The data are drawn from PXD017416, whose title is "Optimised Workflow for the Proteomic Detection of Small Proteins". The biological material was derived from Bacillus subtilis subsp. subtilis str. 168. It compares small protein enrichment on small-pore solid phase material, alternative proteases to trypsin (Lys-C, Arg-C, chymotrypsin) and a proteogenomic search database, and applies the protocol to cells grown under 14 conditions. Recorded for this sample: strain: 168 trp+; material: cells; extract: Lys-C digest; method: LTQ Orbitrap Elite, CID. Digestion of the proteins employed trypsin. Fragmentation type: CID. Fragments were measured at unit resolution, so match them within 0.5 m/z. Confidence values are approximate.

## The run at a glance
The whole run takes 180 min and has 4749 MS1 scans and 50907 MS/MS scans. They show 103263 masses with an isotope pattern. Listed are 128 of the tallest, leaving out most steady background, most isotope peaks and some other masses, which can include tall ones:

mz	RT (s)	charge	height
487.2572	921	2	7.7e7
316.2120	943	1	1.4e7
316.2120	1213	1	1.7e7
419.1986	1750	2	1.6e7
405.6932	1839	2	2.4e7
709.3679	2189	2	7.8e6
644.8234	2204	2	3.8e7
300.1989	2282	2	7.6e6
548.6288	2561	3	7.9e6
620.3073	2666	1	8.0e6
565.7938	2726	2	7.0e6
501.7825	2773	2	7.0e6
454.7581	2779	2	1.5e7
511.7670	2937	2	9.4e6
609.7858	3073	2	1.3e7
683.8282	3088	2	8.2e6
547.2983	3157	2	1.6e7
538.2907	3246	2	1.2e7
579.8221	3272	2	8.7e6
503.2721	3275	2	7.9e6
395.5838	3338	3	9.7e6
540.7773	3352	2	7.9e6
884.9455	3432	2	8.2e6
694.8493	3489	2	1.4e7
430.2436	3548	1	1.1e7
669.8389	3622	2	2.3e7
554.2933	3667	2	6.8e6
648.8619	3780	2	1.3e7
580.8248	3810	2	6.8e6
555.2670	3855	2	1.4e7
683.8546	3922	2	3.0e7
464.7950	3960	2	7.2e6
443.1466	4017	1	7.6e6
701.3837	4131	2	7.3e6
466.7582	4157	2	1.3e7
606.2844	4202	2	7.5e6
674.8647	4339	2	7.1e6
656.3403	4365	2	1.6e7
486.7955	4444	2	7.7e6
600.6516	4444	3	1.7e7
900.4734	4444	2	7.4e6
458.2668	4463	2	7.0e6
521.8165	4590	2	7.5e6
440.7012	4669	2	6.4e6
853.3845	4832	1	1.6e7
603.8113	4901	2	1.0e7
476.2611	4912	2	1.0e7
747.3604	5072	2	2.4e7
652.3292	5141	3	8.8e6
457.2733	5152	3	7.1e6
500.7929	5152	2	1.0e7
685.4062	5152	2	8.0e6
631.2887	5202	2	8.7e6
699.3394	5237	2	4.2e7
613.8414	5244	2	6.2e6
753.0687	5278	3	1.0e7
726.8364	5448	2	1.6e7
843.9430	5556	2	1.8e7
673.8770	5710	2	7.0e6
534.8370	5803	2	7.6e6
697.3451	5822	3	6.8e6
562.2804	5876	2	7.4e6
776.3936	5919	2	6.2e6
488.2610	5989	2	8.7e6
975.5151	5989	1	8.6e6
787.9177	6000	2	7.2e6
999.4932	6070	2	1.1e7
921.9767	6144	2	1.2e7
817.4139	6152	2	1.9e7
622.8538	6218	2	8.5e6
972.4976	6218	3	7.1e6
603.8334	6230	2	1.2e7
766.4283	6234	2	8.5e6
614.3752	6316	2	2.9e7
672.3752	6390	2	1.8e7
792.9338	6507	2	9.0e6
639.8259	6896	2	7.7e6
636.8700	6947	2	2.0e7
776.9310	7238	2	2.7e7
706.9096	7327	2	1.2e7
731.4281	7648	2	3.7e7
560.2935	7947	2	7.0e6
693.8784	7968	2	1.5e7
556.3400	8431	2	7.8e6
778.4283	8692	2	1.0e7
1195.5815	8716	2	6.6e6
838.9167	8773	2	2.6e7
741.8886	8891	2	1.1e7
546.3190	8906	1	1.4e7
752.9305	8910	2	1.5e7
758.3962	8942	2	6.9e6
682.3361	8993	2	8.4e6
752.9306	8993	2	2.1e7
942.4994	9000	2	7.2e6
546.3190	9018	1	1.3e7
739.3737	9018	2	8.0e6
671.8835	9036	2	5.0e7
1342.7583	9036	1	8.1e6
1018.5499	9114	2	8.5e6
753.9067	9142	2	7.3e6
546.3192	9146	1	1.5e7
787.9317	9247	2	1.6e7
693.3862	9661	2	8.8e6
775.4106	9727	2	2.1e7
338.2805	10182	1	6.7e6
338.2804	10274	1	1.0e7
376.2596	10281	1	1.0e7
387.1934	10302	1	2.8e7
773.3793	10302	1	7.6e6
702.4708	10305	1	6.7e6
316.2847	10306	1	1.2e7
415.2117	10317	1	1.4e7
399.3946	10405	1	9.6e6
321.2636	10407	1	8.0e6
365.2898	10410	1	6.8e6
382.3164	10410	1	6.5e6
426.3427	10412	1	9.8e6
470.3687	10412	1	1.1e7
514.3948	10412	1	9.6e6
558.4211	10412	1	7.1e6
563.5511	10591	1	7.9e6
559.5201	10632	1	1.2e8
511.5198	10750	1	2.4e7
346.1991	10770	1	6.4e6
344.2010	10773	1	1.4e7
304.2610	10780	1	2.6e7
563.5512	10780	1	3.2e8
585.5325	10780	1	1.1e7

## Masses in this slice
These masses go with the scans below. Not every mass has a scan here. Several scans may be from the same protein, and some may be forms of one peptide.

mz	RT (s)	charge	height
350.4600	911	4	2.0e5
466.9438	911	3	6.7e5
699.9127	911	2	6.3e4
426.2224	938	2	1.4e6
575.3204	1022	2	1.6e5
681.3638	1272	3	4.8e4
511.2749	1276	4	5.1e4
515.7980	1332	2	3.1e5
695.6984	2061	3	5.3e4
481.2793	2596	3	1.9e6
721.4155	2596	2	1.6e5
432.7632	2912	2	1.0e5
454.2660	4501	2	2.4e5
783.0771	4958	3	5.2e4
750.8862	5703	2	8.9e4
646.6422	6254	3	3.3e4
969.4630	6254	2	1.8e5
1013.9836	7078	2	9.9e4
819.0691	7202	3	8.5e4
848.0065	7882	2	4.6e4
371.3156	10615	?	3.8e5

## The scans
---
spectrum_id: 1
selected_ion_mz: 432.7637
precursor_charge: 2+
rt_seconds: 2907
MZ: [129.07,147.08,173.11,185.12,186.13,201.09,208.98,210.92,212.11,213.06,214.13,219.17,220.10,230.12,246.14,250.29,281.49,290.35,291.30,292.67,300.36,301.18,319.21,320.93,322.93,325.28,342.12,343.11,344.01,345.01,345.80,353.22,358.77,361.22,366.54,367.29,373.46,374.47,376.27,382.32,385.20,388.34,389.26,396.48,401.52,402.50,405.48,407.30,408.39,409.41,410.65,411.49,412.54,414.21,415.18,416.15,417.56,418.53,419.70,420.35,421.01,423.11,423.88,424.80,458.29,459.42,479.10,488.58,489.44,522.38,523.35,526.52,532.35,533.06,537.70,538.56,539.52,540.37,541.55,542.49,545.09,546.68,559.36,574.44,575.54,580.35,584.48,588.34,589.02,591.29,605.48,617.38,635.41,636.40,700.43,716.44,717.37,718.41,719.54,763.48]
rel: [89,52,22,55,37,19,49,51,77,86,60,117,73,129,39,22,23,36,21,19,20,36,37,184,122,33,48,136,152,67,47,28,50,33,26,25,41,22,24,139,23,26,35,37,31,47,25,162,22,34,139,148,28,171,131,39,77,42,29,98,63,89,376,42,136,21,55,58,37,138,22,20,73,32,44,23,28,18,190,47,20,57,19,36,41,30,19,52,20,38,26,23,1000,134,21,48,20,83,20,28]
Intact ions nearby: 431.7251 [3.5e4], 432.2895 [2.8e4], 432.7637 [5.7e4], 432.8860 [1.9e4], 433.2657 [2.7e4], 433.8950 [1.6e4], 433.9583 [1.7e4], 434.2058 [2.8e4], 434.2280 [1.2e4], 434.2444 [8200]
Peaks accounted for:
y1-18: 129.07
y1: 147.08
b2-17: 213.06
b2: 230.12
b3-18: 325.28
b3: 343.11
y6^2: 382.32
y3-18: 389.26
y3: 407.30
y3 isotope: 408.39
precursor-18^2: 423.88
b4: 458.29
b4 isotope: 459.42
y4: 522.38
y4 isotope: 523.35
b5-17: 588.34
y5-18: 617.38
y5: 635.41
y5 isotope: 636.40
b6-18: 700.43
b6: 718.41
b6 isotope: 719.54
y6: 763.48
Leading candidate: TKLDFLK (prob. 99%)
Protein: 3-methyl-2-oxobutanoate hydroxymethyltransferase (panB, P52996)

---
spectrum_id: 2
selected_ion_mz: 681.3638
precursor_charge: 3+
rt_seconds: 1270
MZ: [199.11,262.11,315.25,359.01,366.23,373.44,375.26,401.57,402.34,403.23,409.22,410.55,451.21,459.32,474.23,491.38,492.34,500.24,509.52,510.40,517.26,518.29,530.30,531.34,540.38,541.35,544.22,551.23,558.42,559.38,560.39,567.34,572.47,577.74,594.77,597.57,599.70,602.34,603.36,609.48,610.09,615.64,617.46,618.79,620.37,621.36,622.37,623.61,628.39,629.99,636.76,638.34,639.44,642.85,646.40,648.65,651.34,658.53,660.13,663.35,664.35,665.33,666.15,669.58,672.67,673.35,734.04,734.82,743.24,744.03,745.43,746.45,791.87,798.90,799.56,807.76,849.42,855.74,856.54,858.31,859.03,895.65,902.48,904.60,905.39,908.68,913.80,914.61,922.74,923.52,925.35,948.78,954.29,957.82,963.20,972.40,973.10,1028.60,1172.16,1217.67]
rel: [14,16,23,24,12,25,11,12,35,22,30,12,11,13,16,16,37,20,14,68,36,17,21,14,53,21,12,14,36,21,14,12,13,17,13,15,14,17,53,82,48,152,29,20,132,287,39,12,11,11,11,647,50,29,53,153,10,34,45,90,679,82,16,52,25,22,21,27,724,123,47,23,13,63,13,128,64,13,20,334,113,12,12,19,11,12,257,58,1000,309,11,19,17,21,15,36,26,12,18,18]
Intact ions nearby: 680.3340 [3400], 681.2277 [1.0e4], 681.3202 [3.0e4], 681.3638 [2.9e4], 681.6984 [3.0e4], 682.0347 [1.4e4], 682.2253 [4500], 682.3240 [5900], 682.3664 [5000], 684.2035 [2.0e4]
Peaks accounted for:
y3: 315.25
y8^2: 373.44
a5: 530.30
b5: 558.42
y13^2: 609.48
y19^3: 615.64
y20^3: 648.65
y7: 658.53
y16^2: 743.24
y8: 745.43
y8 isotope: 746.45
y17^2: 807.76
y18^2: 858.31
y19-18^2 or y19-17^2: 913.80
y19^2: 922.74
Leading candidate: VVETEPGIKGDTASGGTKPAK (prob. 99%)
Protein: Elongation factor P (efp, P49778)

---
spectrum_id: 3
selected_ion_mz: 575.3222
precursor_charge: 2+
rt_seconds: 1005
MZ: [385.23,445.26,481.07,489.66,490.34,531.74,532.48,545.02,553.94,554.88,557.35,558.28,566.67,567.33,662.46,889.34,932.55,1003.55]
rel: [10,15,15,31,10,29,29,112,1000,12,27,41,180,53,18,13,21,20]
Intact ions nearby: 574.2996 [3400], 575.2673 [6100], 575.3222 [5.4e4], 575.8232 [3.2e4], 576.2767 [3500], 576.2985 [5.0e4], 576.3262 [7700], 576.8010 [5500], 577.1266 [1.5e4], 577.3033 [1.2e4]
Peaks accounted for:
y4: 445.26
y5-17: 557.35
b5-18: 558.28
precursor-18^2: 566.67
b8: 932.55
b9: 1003.55
Leading candidate: [Carbamyl]-TFRAGEKVAK (prob. 30%); alternatively TFRAGEK[Carbamyl]VAK (prob. 10%)
Too few site-determining ions to place the modification firmly.
Protein: Elongation factor P (efp, P49778), if the peptide is right

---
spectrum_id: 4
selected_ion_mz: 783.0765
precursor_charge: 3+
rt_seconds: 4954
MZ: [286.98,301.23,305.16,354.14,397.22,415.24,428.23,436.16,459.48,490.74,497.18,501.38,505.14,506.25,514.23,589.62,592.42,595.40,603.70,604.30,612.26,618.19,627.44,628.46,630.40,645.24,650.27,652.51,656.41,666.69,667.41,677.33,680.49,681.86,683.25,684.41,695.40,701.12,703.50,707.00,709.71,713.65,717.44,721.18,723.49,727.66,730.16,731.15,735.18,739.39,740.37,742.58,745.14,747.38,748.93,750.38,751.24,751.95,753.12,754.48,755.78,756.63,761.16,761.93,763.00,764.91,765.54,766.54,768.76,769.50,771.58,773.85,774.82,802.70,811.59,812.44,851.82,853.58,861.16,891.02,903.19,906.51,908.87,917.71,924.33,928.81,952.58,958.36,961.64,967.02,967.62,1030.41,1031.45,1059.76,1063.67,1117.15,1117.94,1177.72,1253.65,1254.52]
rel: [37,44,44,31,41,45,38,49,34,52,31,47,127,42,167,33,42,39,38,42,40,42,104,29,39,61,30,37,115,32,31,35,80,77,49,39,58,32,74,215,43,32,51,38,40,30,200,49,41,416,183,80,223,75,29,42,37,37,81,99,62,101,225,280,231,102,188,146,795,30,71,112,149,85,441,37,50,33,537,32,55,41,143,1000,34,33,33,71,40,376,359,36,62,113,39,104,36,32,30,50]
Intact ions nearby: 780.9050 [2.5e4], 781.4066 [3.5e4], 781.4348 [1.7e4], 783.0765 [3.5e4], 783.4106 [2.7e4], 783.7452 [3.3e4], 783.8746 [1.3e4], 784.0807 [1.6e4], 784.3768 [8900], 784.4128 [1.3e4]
Peaks accounted for:
b3: 286.98
b4: 415.24
y4: 501.38
b5: 514.23
b6: 627.44
b6 isotope: 628.46
y5: 630.40
y19^3: 707.00
y13^2: 730.16
y20^3: 745.14
y14^2: 811.59
y15^2: 861.16
y16^2: 917.71
y17^2: 967.02
y19^2: 1059.76
y20^2: 1117.15
b11: 1254.52
Leading candidate: [Carbamyl]-ADGQVLVYHDIIGHGVERTPK (prob. 80%)
Protein: 3-methyl-2-oxobutanoate hydroxymethyltransferase (panB, P52996), if the peptide is right

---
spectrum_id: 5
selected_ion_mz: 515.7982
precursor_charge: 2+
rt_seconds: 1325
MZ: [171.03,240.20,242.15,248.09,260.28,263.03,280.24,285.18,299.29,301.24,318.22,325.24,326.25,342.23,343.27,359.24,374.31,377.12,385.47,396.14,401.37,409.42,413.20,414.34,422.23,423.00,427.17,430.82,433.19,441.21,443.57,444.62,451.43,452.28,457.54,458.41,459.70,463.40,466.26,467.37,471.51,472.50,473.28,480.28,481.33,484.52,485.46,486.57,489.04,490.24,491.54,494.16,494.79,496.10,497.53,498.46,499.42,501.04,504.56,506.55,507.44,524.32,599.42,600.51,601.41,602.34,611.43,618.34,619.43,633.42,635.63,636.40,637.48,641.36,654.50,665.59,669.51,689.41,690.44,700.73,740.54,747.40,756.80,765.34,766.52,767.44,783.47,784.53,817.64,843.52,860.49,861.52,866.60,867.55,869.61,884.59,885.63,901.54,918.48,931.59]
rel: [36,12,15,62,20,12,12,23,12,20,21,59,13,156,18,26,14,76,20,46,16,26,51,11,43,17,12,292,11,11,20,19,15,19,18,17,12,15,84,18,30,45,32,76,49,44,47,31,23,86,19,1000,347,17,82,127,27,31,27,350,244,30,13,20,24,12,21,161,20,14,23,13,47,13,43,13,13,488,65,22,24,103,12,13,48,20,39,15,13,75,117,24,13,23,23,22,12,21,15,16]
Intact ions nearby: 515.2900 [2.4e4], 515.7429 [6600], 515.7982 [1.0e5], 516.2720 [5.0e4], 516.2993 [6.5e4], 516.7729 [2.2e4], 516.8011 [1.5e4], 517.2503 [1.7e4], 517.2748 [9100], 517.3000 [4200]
Peaks accounted for:
b2: 171.03
y2: 248.09
b3-17: 325.24
b3: 342.23
y3-18: 359.24
y3: 377.12
b4-17: 396.14
b4: 413.20
b4 isotope: 414.34
y7^2: 430.82
y8^2: 466.26
y4: 490.24
precursor-18^2: 506.55
b5-17: 524.32
y5: 618.34
y5 isotope: 619.43
b6: 654.50
y6: 689.41
y6 isotope: 690.44
b7: 783.47
b7 isotope: 784.53
y7-17: 843.52
y7: 860.49
y7 isotope: 861.52
b8: 884.59
b8 isotope: 885.63
Leading candidate: VAK[Carbamyl]AQIETK (prob. 90%)
Protein: Elongation factor P (efp, P49778)

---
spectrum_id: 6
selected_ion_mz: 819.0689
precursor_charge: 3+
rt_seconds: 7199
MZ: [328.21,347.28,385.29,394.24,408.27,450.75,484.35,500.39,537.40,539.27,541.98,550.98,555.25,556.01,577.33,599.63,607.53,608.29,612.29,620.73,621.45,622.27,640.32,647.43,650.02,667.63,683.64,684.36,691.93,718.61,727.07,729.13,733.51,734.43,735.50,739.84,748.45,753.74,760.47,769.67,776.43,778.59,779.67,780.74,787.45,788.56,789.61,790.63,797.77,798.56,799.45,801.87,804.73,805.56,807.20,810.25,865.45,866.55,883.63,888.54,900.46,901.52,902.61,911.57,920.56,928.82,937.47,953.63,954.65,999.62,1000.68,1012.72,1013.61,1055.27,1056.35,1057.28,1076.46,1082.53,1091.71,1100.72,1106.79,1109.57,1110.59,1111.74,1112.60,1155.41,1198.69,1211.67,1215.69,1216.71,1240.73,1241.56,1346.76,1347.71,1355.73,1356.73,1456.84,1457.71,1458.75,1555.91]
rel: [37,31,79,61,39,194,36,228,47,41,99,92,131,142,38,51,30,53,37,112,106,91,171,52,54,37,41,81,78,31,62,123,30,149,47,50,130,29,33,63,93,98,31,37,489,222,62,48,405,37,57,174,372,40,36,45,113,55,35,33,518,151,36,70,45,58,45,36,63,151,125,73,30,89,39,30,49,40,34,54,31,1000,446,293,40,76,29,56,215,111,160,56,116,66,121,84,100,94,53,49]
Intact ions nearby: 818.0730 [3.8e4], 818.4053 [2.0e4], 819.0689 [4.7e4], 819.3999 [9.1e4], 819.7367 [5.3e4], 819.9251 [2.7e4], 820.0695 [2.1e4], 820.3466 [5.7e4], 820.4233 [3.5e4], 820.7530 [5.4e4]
Peaks accounted for:
b3: 328.21
y3: 347.28
b7^2: 394.24
b8^2: 450.75
y4: 484.35
b9^2: 500.39
b5: 539.27
b10-18^2: 541.98
b10^2: 550.98
y9^2: 555.25
y10^2: 620.73
b6: 640.32
y5: 647.43
y12^2: 729.13
y6: 734.43
y6 isotope: 735.50
y13^2: 778.59
b7: 787.45
b7 isotope: 788.56
y7: 865.45
y7 isotope: 866.55
b8: 900.46
b8 isotope: 901.52
b9: 999.62
b18^2: 1055.27
b10: 1100.72
y9: 1109.57
y9 isotope: 1110.59
b11-17: 1198.69
b11: 1215.69
b11 isotope: 1216.71
y10: 1240.73
y10 isotope: 1241.56
b12: 1346.76
b12 isotope: 1347.71
y11: 1355.73
y11 isotope: 1356.73
y12: 1456.84
y12 isotope: 1457.71
y13: 1555.91
Leading candidate: [Carbamyl]-RGAPNTFIVTDMPFMSYHLSK (prob. 80%)
Protein: 3-methyl-2-oxobutanoate hydroxymethyltransferase (panB, P52996), if the peptide is right

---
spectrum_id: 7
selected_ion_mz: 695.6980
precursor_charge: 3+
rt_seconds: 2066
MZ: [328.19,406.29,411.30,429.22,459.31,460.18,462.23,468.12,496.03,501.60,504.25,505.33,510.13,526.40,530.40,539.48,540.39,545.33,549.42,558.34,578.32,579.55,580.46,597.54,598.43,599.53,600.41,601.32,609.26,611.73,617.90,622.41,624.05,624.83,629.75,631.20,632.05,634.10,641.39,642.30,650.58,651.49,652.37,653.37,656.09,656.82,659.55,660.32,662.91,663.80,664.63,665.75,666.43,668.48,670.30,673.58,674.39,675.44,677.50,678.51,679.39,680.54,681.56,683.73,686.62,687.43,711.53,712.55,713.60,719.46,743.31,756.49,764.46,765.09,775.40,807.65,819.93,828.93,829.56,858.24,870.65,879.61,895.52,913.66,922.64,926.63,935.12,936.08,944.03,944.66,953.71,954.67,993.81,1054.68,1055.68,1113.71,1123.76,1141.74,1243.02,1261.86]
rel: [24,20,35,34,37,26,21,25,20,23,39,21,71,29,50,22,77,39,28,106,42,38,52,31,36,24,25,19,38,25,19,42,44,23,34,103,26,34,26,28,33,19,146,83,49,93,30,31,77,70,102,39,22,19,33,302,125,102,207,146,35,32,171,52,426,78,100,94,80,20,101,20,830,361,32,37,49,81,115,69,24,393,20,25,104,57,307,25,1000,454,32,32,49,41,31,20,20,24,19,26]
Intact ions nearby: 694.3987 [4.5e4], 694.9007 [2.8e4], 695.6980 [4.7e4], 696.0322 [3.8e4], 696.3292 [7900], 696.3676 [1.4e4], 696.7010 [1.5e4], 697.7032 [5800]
Compared with scan 2, this peptide measures about 43.00 Da heavier. Recurring here: scan 2's b5. Shifted by that mass, divided by the ion's charge: scan 2's y13^2 to 631.20, y16^2 to 764.46, y17^2 to 828.93, y18^2 to 879.61, y19^2 to 944.03.
Peaks accounted for:
b3: 328.19
b4: 429.22
b5: 558.34
y13^2: 631.20
b15^2: 743.31
y16^2: 764.46
y17^2: 828.93
y18^2: 879.61
y19^2: 944.03
Leading candidate: VVETEPGIK[Carbamyl]GDTASGGTKPAK (prob. 85%)
Protein: Elongation factor P (efp, P49778)

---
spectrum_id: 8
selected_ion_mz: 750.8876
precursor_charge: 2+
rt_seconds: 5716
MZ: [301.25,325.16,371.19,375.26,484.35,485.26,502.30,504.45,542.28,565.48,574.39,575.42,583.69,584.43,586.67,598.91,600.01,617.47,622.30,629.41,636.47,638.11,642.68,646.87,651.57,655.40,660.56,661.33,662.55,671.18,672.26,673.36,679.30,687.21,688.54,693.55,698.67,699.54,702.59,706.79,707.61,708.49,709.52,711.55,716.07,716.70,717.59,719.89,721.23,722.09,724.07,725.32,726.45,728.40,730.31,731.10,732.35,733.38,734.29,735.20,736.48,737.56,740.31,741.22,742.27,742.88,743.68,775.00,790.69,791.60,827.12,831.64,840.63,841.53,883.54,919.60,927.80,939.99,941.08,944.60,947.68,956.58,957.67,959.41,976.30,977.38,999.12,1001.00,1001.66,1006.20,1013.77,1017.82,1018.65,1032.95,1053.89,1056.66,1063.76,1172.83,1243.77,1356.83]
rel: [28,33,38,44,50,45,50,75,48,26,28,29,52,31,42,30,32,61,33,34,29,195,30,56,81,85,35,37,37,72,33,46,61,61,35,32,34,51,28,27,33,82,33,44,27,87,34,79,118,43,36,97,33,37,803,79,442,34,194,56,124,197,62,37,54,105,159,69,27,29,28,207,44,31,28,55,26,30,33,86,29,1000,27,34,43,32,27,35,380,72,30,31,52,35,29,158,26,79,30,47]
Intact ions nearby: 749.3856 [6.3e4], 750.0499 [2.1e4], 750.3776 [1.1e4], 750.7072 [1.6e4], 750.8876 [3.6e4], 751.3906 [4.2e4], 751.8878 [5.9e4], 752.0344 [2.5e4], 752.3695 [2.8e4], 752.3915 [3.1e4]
Peaks accounted for: nothing assigned
Leading candidate: no reliable match

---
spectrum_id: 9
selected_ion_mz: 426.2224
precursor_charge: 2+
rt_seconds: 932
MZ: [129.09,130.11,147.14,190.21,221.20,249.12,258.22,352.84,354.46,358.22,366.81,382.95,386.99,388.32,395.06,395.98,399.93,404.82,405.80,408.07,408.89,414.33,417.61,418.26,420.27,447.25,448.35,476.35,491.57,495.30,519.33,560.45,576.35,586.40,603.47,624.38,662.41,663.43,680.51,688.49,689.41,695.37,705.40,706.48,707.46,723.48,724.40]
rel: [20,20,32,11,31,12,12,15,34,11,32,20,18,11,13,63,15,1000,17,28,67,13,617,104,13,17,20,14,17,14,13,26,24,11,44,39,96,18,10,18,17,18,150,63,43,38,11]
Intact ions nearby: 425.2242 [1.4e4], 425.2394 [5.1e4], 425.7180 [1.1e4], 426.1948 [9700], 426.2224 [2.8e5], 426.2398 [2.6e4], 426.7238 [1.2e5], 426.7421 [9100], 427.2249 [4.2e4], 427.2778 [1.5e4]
Peaks accounted for:
y1-18: 129.09
y1: 147.14
y6^2: 354.46
precursor-18^2: 417.61
b3: 448.35
y5: 560.45
b5: 576.35
b6: 705.40
b6 isotope: 706.48
Leading candidate: [Carbamyl]-TFRAGEK (prob. 50%)
Protein: Elongation factor P (efp, P49778), if the peptide is right

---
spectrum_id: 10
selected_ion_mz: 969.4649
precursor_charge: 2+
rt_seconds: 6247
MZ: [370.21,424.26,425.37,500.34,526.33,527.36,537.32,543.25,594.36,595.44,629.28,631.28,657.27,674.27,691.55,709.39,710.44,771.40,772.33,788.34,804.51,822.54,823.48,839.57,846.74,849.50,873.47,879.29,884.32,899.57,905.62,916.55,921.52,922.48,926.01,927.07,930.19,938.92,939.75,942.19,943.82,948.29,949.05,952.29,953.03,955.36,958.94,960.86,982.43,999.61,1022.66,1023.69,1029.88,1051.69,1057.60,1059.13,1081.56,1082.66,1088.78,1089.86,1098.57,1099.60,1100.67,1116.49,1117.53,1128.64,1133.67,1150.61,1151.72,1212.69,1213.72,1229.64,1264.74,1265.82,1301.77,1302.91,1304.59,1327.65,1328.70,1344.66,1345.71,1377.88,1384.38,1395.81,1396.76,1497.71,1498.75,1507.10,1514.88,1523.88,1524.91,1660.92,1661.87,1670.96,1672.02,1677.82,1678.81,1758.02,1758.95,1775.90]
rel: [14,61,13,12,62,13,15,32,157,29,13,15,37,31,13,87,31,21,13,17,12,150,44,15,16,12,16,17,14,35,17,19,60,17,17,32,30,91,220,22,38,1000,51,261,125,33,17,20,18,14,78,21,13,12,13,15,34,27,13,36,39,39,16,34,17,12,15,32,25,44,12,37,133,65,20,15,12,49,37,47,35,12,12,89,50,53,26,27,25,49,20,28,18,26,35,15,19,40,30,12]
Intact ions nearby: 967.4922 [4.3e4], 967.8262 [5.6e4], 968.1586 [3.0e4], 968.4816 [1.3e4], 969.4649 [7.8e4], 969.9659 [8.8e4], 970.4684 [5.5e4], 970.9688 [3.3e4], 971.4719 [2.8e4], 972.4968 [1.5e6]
Peaks accounted for:
y4: 424.26
y4 isotope: 425.37
b4-17: 526.33
b4-17 isotope: 527.36
b4: 543.25
y6: 594.36
y6 isotope: 595.44
b5-17: 657.27
b5: 674.27
y7: 709.39
y7 isotope: 710.44
b6-17: 771.40
b6-17 isotope: 772.33
y8: 822.54
y8 isotope: 823.48
b7-17: 899.57
y9: 921.52
y9 isotope: 922.48
y10: 1022.66
y10 isotope: 1023.69
b9-18: 1098.57
b9-17: 1099.60
b9-17 isotope: 1100.67
b9: 1116.49
b9 isotope: 1117.53
y11: 1150.61
y11 isotope: 1151.72
b10-17: 1212.69
b10-17 isotope: 1213.72
b10: 1229.64
y12: 1264.74
y12 isotope: 1265.82
b11-17: 1327.65
b11-17 isotope: 1328.70
b11: 1344.66
b11 isotope: 1345.71
y13: 1395.81
y13 isotope: 1396.76
b13-17: 1497.71
b13-17 isotope: 1498.75
b13: 1514.88
y14: 1523.88
y14 isotope: 1524.91
b14-17: 1660.92
b14-17 isotope: 1661.87
y15: 1670.96
y16: 1758.02
y16 isotope: 1758.95
Leading candidate: [Carbamyl]-HSFQMNQTVLDGLYGGK (prob. 85%)
Protein: 3-methyl-2-oxobutanoate hydroxymethyltransferase (panB, P52996)

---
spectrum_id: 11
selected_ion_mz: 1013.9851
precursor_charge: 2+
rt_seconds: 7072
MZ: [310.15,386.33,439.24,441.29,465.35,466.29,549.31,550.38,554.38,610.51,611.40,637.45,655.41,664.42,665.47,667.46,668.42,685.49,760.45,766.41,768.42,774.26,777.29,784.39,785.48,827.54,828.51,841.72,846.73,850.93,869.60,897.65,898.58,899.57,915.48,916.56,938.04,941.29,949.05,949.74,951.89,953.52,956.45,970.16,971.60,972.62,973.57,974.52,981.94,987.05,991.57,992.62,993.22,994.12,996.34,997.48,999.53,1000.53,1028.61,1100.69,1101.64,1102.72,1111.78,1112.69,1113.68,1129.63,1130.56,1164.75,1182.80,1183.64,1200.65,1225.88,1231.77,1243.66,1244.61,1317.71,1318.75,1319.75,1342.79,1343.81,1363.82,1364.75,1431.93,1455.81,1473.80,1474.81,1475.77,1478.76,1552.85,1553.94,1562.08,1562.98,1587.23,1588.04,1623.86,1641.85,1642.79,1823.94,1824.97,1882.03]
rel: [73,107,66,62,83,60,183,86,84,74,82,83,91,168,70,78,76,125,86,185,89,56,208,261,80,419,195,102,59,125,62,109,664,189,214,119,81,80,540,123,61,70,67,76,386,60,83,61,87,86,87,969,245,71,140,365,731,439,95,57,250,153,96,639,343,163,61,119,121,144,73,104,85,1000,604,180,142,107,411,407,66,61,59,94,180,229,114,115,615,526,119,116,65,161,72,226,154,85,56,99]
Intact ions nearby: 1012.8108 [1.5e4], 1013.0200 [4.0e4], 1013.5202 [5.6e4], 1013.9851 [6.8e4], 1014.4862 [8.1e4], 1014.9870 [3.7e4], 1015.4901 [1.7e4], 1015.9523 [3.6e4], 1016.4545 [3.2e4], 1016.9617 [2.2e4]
Peaks accounted for:
y4: 386.33
y5: 549.31
y5 isotope: 550.38
b5-18: 554.38
y6: 664.42
y6 isotope: 665.47
b6-18: 667.46
b6: 685.49
b7-18: 766.41
y14^2: 777.29
b7: 784.39
b7 isotope: 785.48
y7: 827.54
y7 isotope: 828.51
y15^2: 841.72
y8: 898.58
y8 isotope: 899.57
b8: 915.48
b8 isotope: 916.56
y17^2: 949.74
y9: 999.53
y9 isotope: 1000.53
b9: 1028.61
a10: 1101.64
y10: 1112.69
y10 isotope: 1113.68
b10: 1129.63
b10 isotope: 1130.56
b11: 1200.65
y11: 1243.66
y11 isotope: 1244.61
y12: 1342.79
y12 isotope: 1343.81
b12: 1363.82
b12 isotope: 1364.75
y13: 1455.81
b13: 1478.76
y14: 1552.85
y14 isotope: 1553.94
b14-18: 1623.86
b14: 1641.85
b14 isotope: 1642.79
Leading candidate: ESEEPIVMLTAYDYPAAK (prob. 99%)
Protein: 3-methyl-2-oxobutanoate hydroxymethyltransferase (panB, P52996)

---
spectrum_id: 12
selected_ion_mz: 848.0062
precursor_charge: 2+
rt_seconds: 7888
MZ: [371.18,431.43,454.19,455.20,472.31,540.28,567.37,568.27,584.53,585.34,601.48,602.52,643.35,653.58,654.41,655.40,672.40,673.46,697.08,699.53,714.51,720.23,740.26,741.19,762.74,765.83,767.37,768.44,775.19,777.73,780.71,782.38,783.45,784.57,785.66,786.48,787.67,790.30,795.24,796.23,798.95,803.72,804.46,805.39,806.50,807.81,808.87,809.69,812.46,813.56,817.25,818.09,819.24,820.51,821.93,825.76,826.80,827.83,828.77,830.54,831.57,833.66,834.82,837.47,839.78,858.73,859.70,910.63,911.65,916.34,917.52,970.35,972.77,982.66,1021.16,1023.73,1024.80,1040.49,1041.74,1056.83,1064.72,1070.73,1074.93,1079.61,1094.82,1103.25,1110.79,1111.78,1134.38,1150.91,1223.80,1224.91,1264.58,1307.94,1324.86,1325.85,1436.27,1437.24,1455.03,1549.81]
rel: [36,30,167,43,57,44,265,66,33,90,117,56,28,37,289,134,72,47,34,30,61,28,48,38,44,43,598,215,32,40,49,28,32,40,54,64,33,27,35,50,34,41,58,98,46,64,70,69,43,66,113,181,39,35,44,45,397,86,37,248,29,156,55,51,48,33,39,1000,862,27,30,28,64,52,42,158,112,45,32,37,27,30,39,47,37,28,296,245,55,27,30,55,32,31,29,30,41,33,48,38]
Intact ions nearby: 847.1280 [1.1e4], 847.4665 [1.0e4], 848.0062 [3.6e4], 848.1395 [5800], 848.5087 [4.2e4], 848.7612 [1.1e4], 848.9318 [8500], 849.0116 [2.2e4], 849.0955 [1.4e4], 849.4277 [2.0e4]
Peaks accounted for:
b3: 371.18
y5: 431.43
b4-18: 454.19
b4-18 isotope: 455.20
b4: 472.31
b5-18: 567.37
b5-18 isotope: 568.27
b5: 585.34
y7: 601.48
y7 isotope: 602.52
b6-18: 654.41
b6-18 isotope: 655.40
b6: 672.40
y8: 714.51
b7-18: 767.37
b7-18 isotope: 768.44
y9: 813.56
y10: 910.63
y11: 1023.73
y11 isotope: 1024.80
b10: 1094.82
y12: 1110.79
y12 isotope: 1111.78
y13: 1223.80
y14-17: 1307.94
y14: 1324.86
y14 isotope: 1325.85
Leading candidate: [Carbamidomethyl]-IAETLSIPVIGIGAGVK (prob. 85%)
Protein: 3-methyl-2-oxobutanoate hydroxymethyltransferase (panB, P52996)

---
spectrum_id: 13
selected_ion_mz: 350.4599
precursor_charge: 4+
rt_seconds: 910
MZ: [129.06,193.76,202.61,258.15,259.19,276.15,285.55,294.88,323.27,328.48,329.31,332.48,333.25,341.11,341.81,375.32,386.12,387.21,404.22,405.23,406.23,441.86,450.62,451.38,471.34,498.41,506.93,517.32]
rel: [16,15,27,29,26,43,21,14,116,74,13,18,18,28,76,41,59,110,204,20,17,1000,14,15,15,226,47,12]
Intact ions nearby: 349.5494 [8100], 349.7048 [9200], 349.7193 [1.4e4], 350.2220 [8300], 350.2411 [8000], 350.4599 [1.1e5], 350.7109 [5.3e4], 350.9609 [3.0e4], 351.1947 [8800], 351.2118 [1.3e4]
Peaks accounted for:
y3^2: 202.61
y2-18: 258.15
y2: 276.15
y6^2: 323.27
y3-18: 386.12
y3-17: 387.21
y3: 404.22
y3 isotope: 405.23
b8^2: 441.86
b9^2: 498.41
Leading candidate: LRNLRTGAIQEK (prob. 99%)
Protein: Elongation factor P (efp, P49778)

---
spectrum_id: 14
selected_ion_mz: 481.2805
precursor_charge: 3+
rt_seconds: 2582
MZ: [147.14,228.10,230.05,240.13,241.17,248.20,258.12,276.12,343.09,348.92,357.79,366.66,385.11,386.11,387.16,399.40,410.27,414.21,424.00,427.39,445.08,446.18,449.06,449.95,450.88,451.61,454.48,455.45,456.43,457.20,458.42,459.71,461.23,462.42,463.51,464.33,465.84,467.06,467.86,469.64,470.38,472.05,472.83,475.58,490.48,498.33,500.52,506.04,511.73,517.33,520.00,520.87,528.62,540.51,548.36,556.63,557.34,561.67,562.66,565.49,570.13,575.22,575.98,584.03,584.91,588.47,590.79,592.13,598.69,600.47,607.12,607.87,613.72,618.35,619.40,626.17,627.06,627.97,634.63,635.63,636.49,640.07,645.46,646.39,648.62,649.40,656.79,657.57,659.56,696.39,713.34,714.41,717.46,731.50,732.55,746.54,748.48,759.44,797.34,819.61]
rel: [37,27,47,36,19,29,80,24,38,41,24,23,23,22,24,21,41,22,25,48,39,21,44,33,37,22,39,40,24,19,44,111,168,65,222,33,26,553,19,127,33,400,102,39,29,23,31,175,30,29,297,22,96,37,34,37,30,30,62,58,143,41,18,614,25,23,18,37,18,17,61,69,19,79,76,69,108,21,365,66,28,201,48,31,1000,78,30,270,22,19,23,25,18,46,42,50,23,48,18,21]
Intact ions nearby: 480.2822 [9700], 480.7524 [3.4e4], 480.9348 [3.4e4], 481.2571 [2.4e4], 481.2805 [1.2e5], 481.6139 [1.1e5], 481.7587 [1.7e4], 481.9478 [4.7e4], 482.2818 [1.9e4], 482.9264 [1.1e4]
Relative to scan 13, this peptide measures about 43.01 Da heavier. The peaks in common include that scan's y2. Shifted by that mass, divided by the ion's charge: scan 13's b8^2 to 463.51, b9^2 to 520.00.
Peaks accounted for:
y1: 147.14
y2: 276.12
b8^2: 463.51
y4: 517.33
b9^2: 520.00
b10^2: 584.03
y11-18^2: 634.63
b11^2: 648.62
Leading candidate: [Carbamyl]-LRNLRTGAIQEK (prob. 85%)
Protein: Elongation factor P (efp, P49778)

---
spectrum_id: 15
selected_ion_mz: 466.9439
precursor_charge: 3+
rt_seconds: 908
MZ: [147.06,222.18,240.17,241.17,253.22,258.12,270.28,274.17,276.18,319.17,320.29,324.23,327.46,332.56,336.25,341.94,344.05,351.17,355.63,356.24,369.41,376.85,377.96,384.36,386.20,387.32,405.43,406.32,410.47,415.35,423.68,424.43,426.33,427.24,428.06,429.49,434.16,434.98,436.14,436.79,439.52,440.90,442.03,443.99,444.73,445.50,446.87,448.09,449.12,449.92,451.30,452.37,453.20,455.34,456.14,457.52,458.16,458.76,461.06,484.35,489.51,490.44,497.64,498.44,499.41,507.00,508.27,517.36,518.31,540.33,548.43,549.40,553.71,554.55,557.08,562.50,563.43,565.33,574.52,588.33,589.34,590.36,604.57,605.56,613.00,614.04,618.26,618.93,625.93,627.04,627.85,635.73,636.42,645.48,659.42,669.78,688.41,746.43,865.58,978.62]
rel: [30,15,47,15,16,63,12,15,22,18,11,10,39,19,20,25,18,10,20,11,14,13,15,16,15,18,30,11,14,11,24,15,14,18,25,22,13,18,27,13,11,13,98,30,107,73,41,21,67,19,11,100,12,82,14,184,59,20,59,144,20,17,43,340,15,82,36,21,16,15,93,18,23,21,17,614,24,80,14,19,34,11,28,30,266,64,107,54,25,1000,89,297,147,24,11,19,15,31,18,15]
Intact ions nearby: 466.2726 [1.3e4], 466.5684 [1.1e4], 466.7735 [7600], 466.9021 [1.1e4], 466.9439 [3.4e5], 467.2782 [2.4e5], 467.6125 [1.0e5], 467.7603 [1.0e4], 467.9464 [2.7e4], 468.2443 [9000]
The same neutral mass as scan 13, at another charge and at about the same time. Shared peaks include that scan's b8^2, b9^2 and y2.
Peaks accounted for:
y1: 147.06
y2-18: 258.12
y2: 276.18
b8^2: 442.03
b9^2: 498.44
y9^2: 508.27
y4: 517.36
b10^2: 562.50
y10^2: 565.33
b11-18^2 or b11-17^2: 618.26
b11^2: 627.04
b5-17: 636.42
y6: 645.48
y7: 746.43
Leading candidate: LRNLRTGAIQEK (prob. 99%)
Protein: Elongation factor P (efp, P49778)

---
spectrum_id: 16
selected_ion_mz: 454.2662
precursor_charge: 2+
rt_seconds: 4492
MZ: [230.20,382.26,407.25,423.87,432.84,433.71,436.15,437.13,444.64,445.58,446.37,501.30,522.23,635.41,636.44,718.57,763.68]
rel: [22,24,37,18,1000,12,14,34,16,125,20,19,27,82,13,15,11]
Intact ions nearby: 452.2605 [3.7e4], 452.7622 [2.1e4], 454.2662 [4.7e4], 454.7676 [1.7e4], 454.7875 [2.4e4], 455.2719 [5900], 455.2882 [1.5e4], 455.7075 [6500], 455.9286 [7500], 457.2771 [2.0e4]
Compared with scan 1, this peptide measures about 43.01 Da heavier. Shared peaks include scan 1's y3, y4, y5 and y6^2. Moved by the same mass: that scan's b4 to 501.30.
Peaks accounted for:
y6^2: 382.26
y3: 407.25
precursor-18^2: 445.58
b4: 501.30
y4: 522.23
y5: 635.41
y5 isotope: 636.44
Leading candidate: [Carbamyl]-TKLDFLK (prob. 85%)
Protein: 3-methyl-2-oxobutanoate hydroxymethyltransferase (panB, P52996)

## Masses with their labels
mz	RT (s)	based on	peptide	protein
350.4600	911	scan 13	LRNLRTGAIQEK	efp
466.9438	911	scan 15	LRNLRTGAIQEK	efp
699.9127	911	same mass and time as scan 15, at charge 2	LRNLRTGAIQEK	efp
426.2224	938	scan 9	[Carbamyl]-TFRAGEK (only a guess)	efp, if the peptide is right
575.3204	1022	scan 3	[Carbamyl]-TFRAGEKVAK (only a guess)	efp, if the peptide is right
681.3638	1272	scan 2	VVETEPGIKGDTASGGTKPAK	efp
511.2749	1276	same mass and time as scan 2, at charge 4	VVETEPGIKGDTASGGTKPAK	efp
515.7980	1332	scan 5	VAK[Carbamyl]AQIETK	efp
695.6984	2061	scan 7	VVETEPGIK[Carbamyl]GDTASGGTKPAK	efp
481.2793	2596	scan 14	[Carbamyl]-LRNLRTGAIQEK	efp
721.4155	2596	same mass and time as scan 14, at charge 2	[Carbamyl]-LRNLRTGAIQEK	efp
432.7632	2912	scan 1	TKLDFLK	panB
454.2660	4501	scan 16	[Carbamyl]-TKLDFLK	panB
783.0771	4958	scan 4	[Carbamyl]-ADGQVLVYHDIIGHGVERTPK (uncertain)	panB, if the peptide is right
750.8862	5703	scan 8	no label	-
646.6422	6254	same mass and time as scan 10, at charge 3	[Carbamyl]-HSFQMNQTVLDGLYGGK	panB
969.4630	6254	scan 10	[Carbamyl]-HSFQMNQTVLDGLYGGK	panB
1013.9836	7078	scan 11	ESEEPIVMLTAYDYPAAK	panB
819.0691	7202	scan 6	[Carbamyl]-RGAPNTFIVTDMPFMSYHLSK (uncertain)	panB, if the peptide is right
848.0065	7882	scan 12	[Carbamidomethyl]-IAETLSIPVIGIGAGVK	panB
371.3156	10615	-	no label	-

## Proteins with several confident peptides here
- Scans 1, 10, 11, 12 and 16: 4 peptides of 3-methyl-2-oxobutanoate hydroxymethyltransferase (panB, P52996). These scans cover residues 3-9, 12-29, 191-207 and 261-277 of its 277 residues. Scans 4 and 6 may belong here too.
- Scans 2, 5, 7, 13, 14 and 15: 3 peptides of Elongation factor P (efp, P49778). These scans cover residues 41-52, 60-68 and 133-153 of its 185 residues. Scans 3 and 9 may belong here too.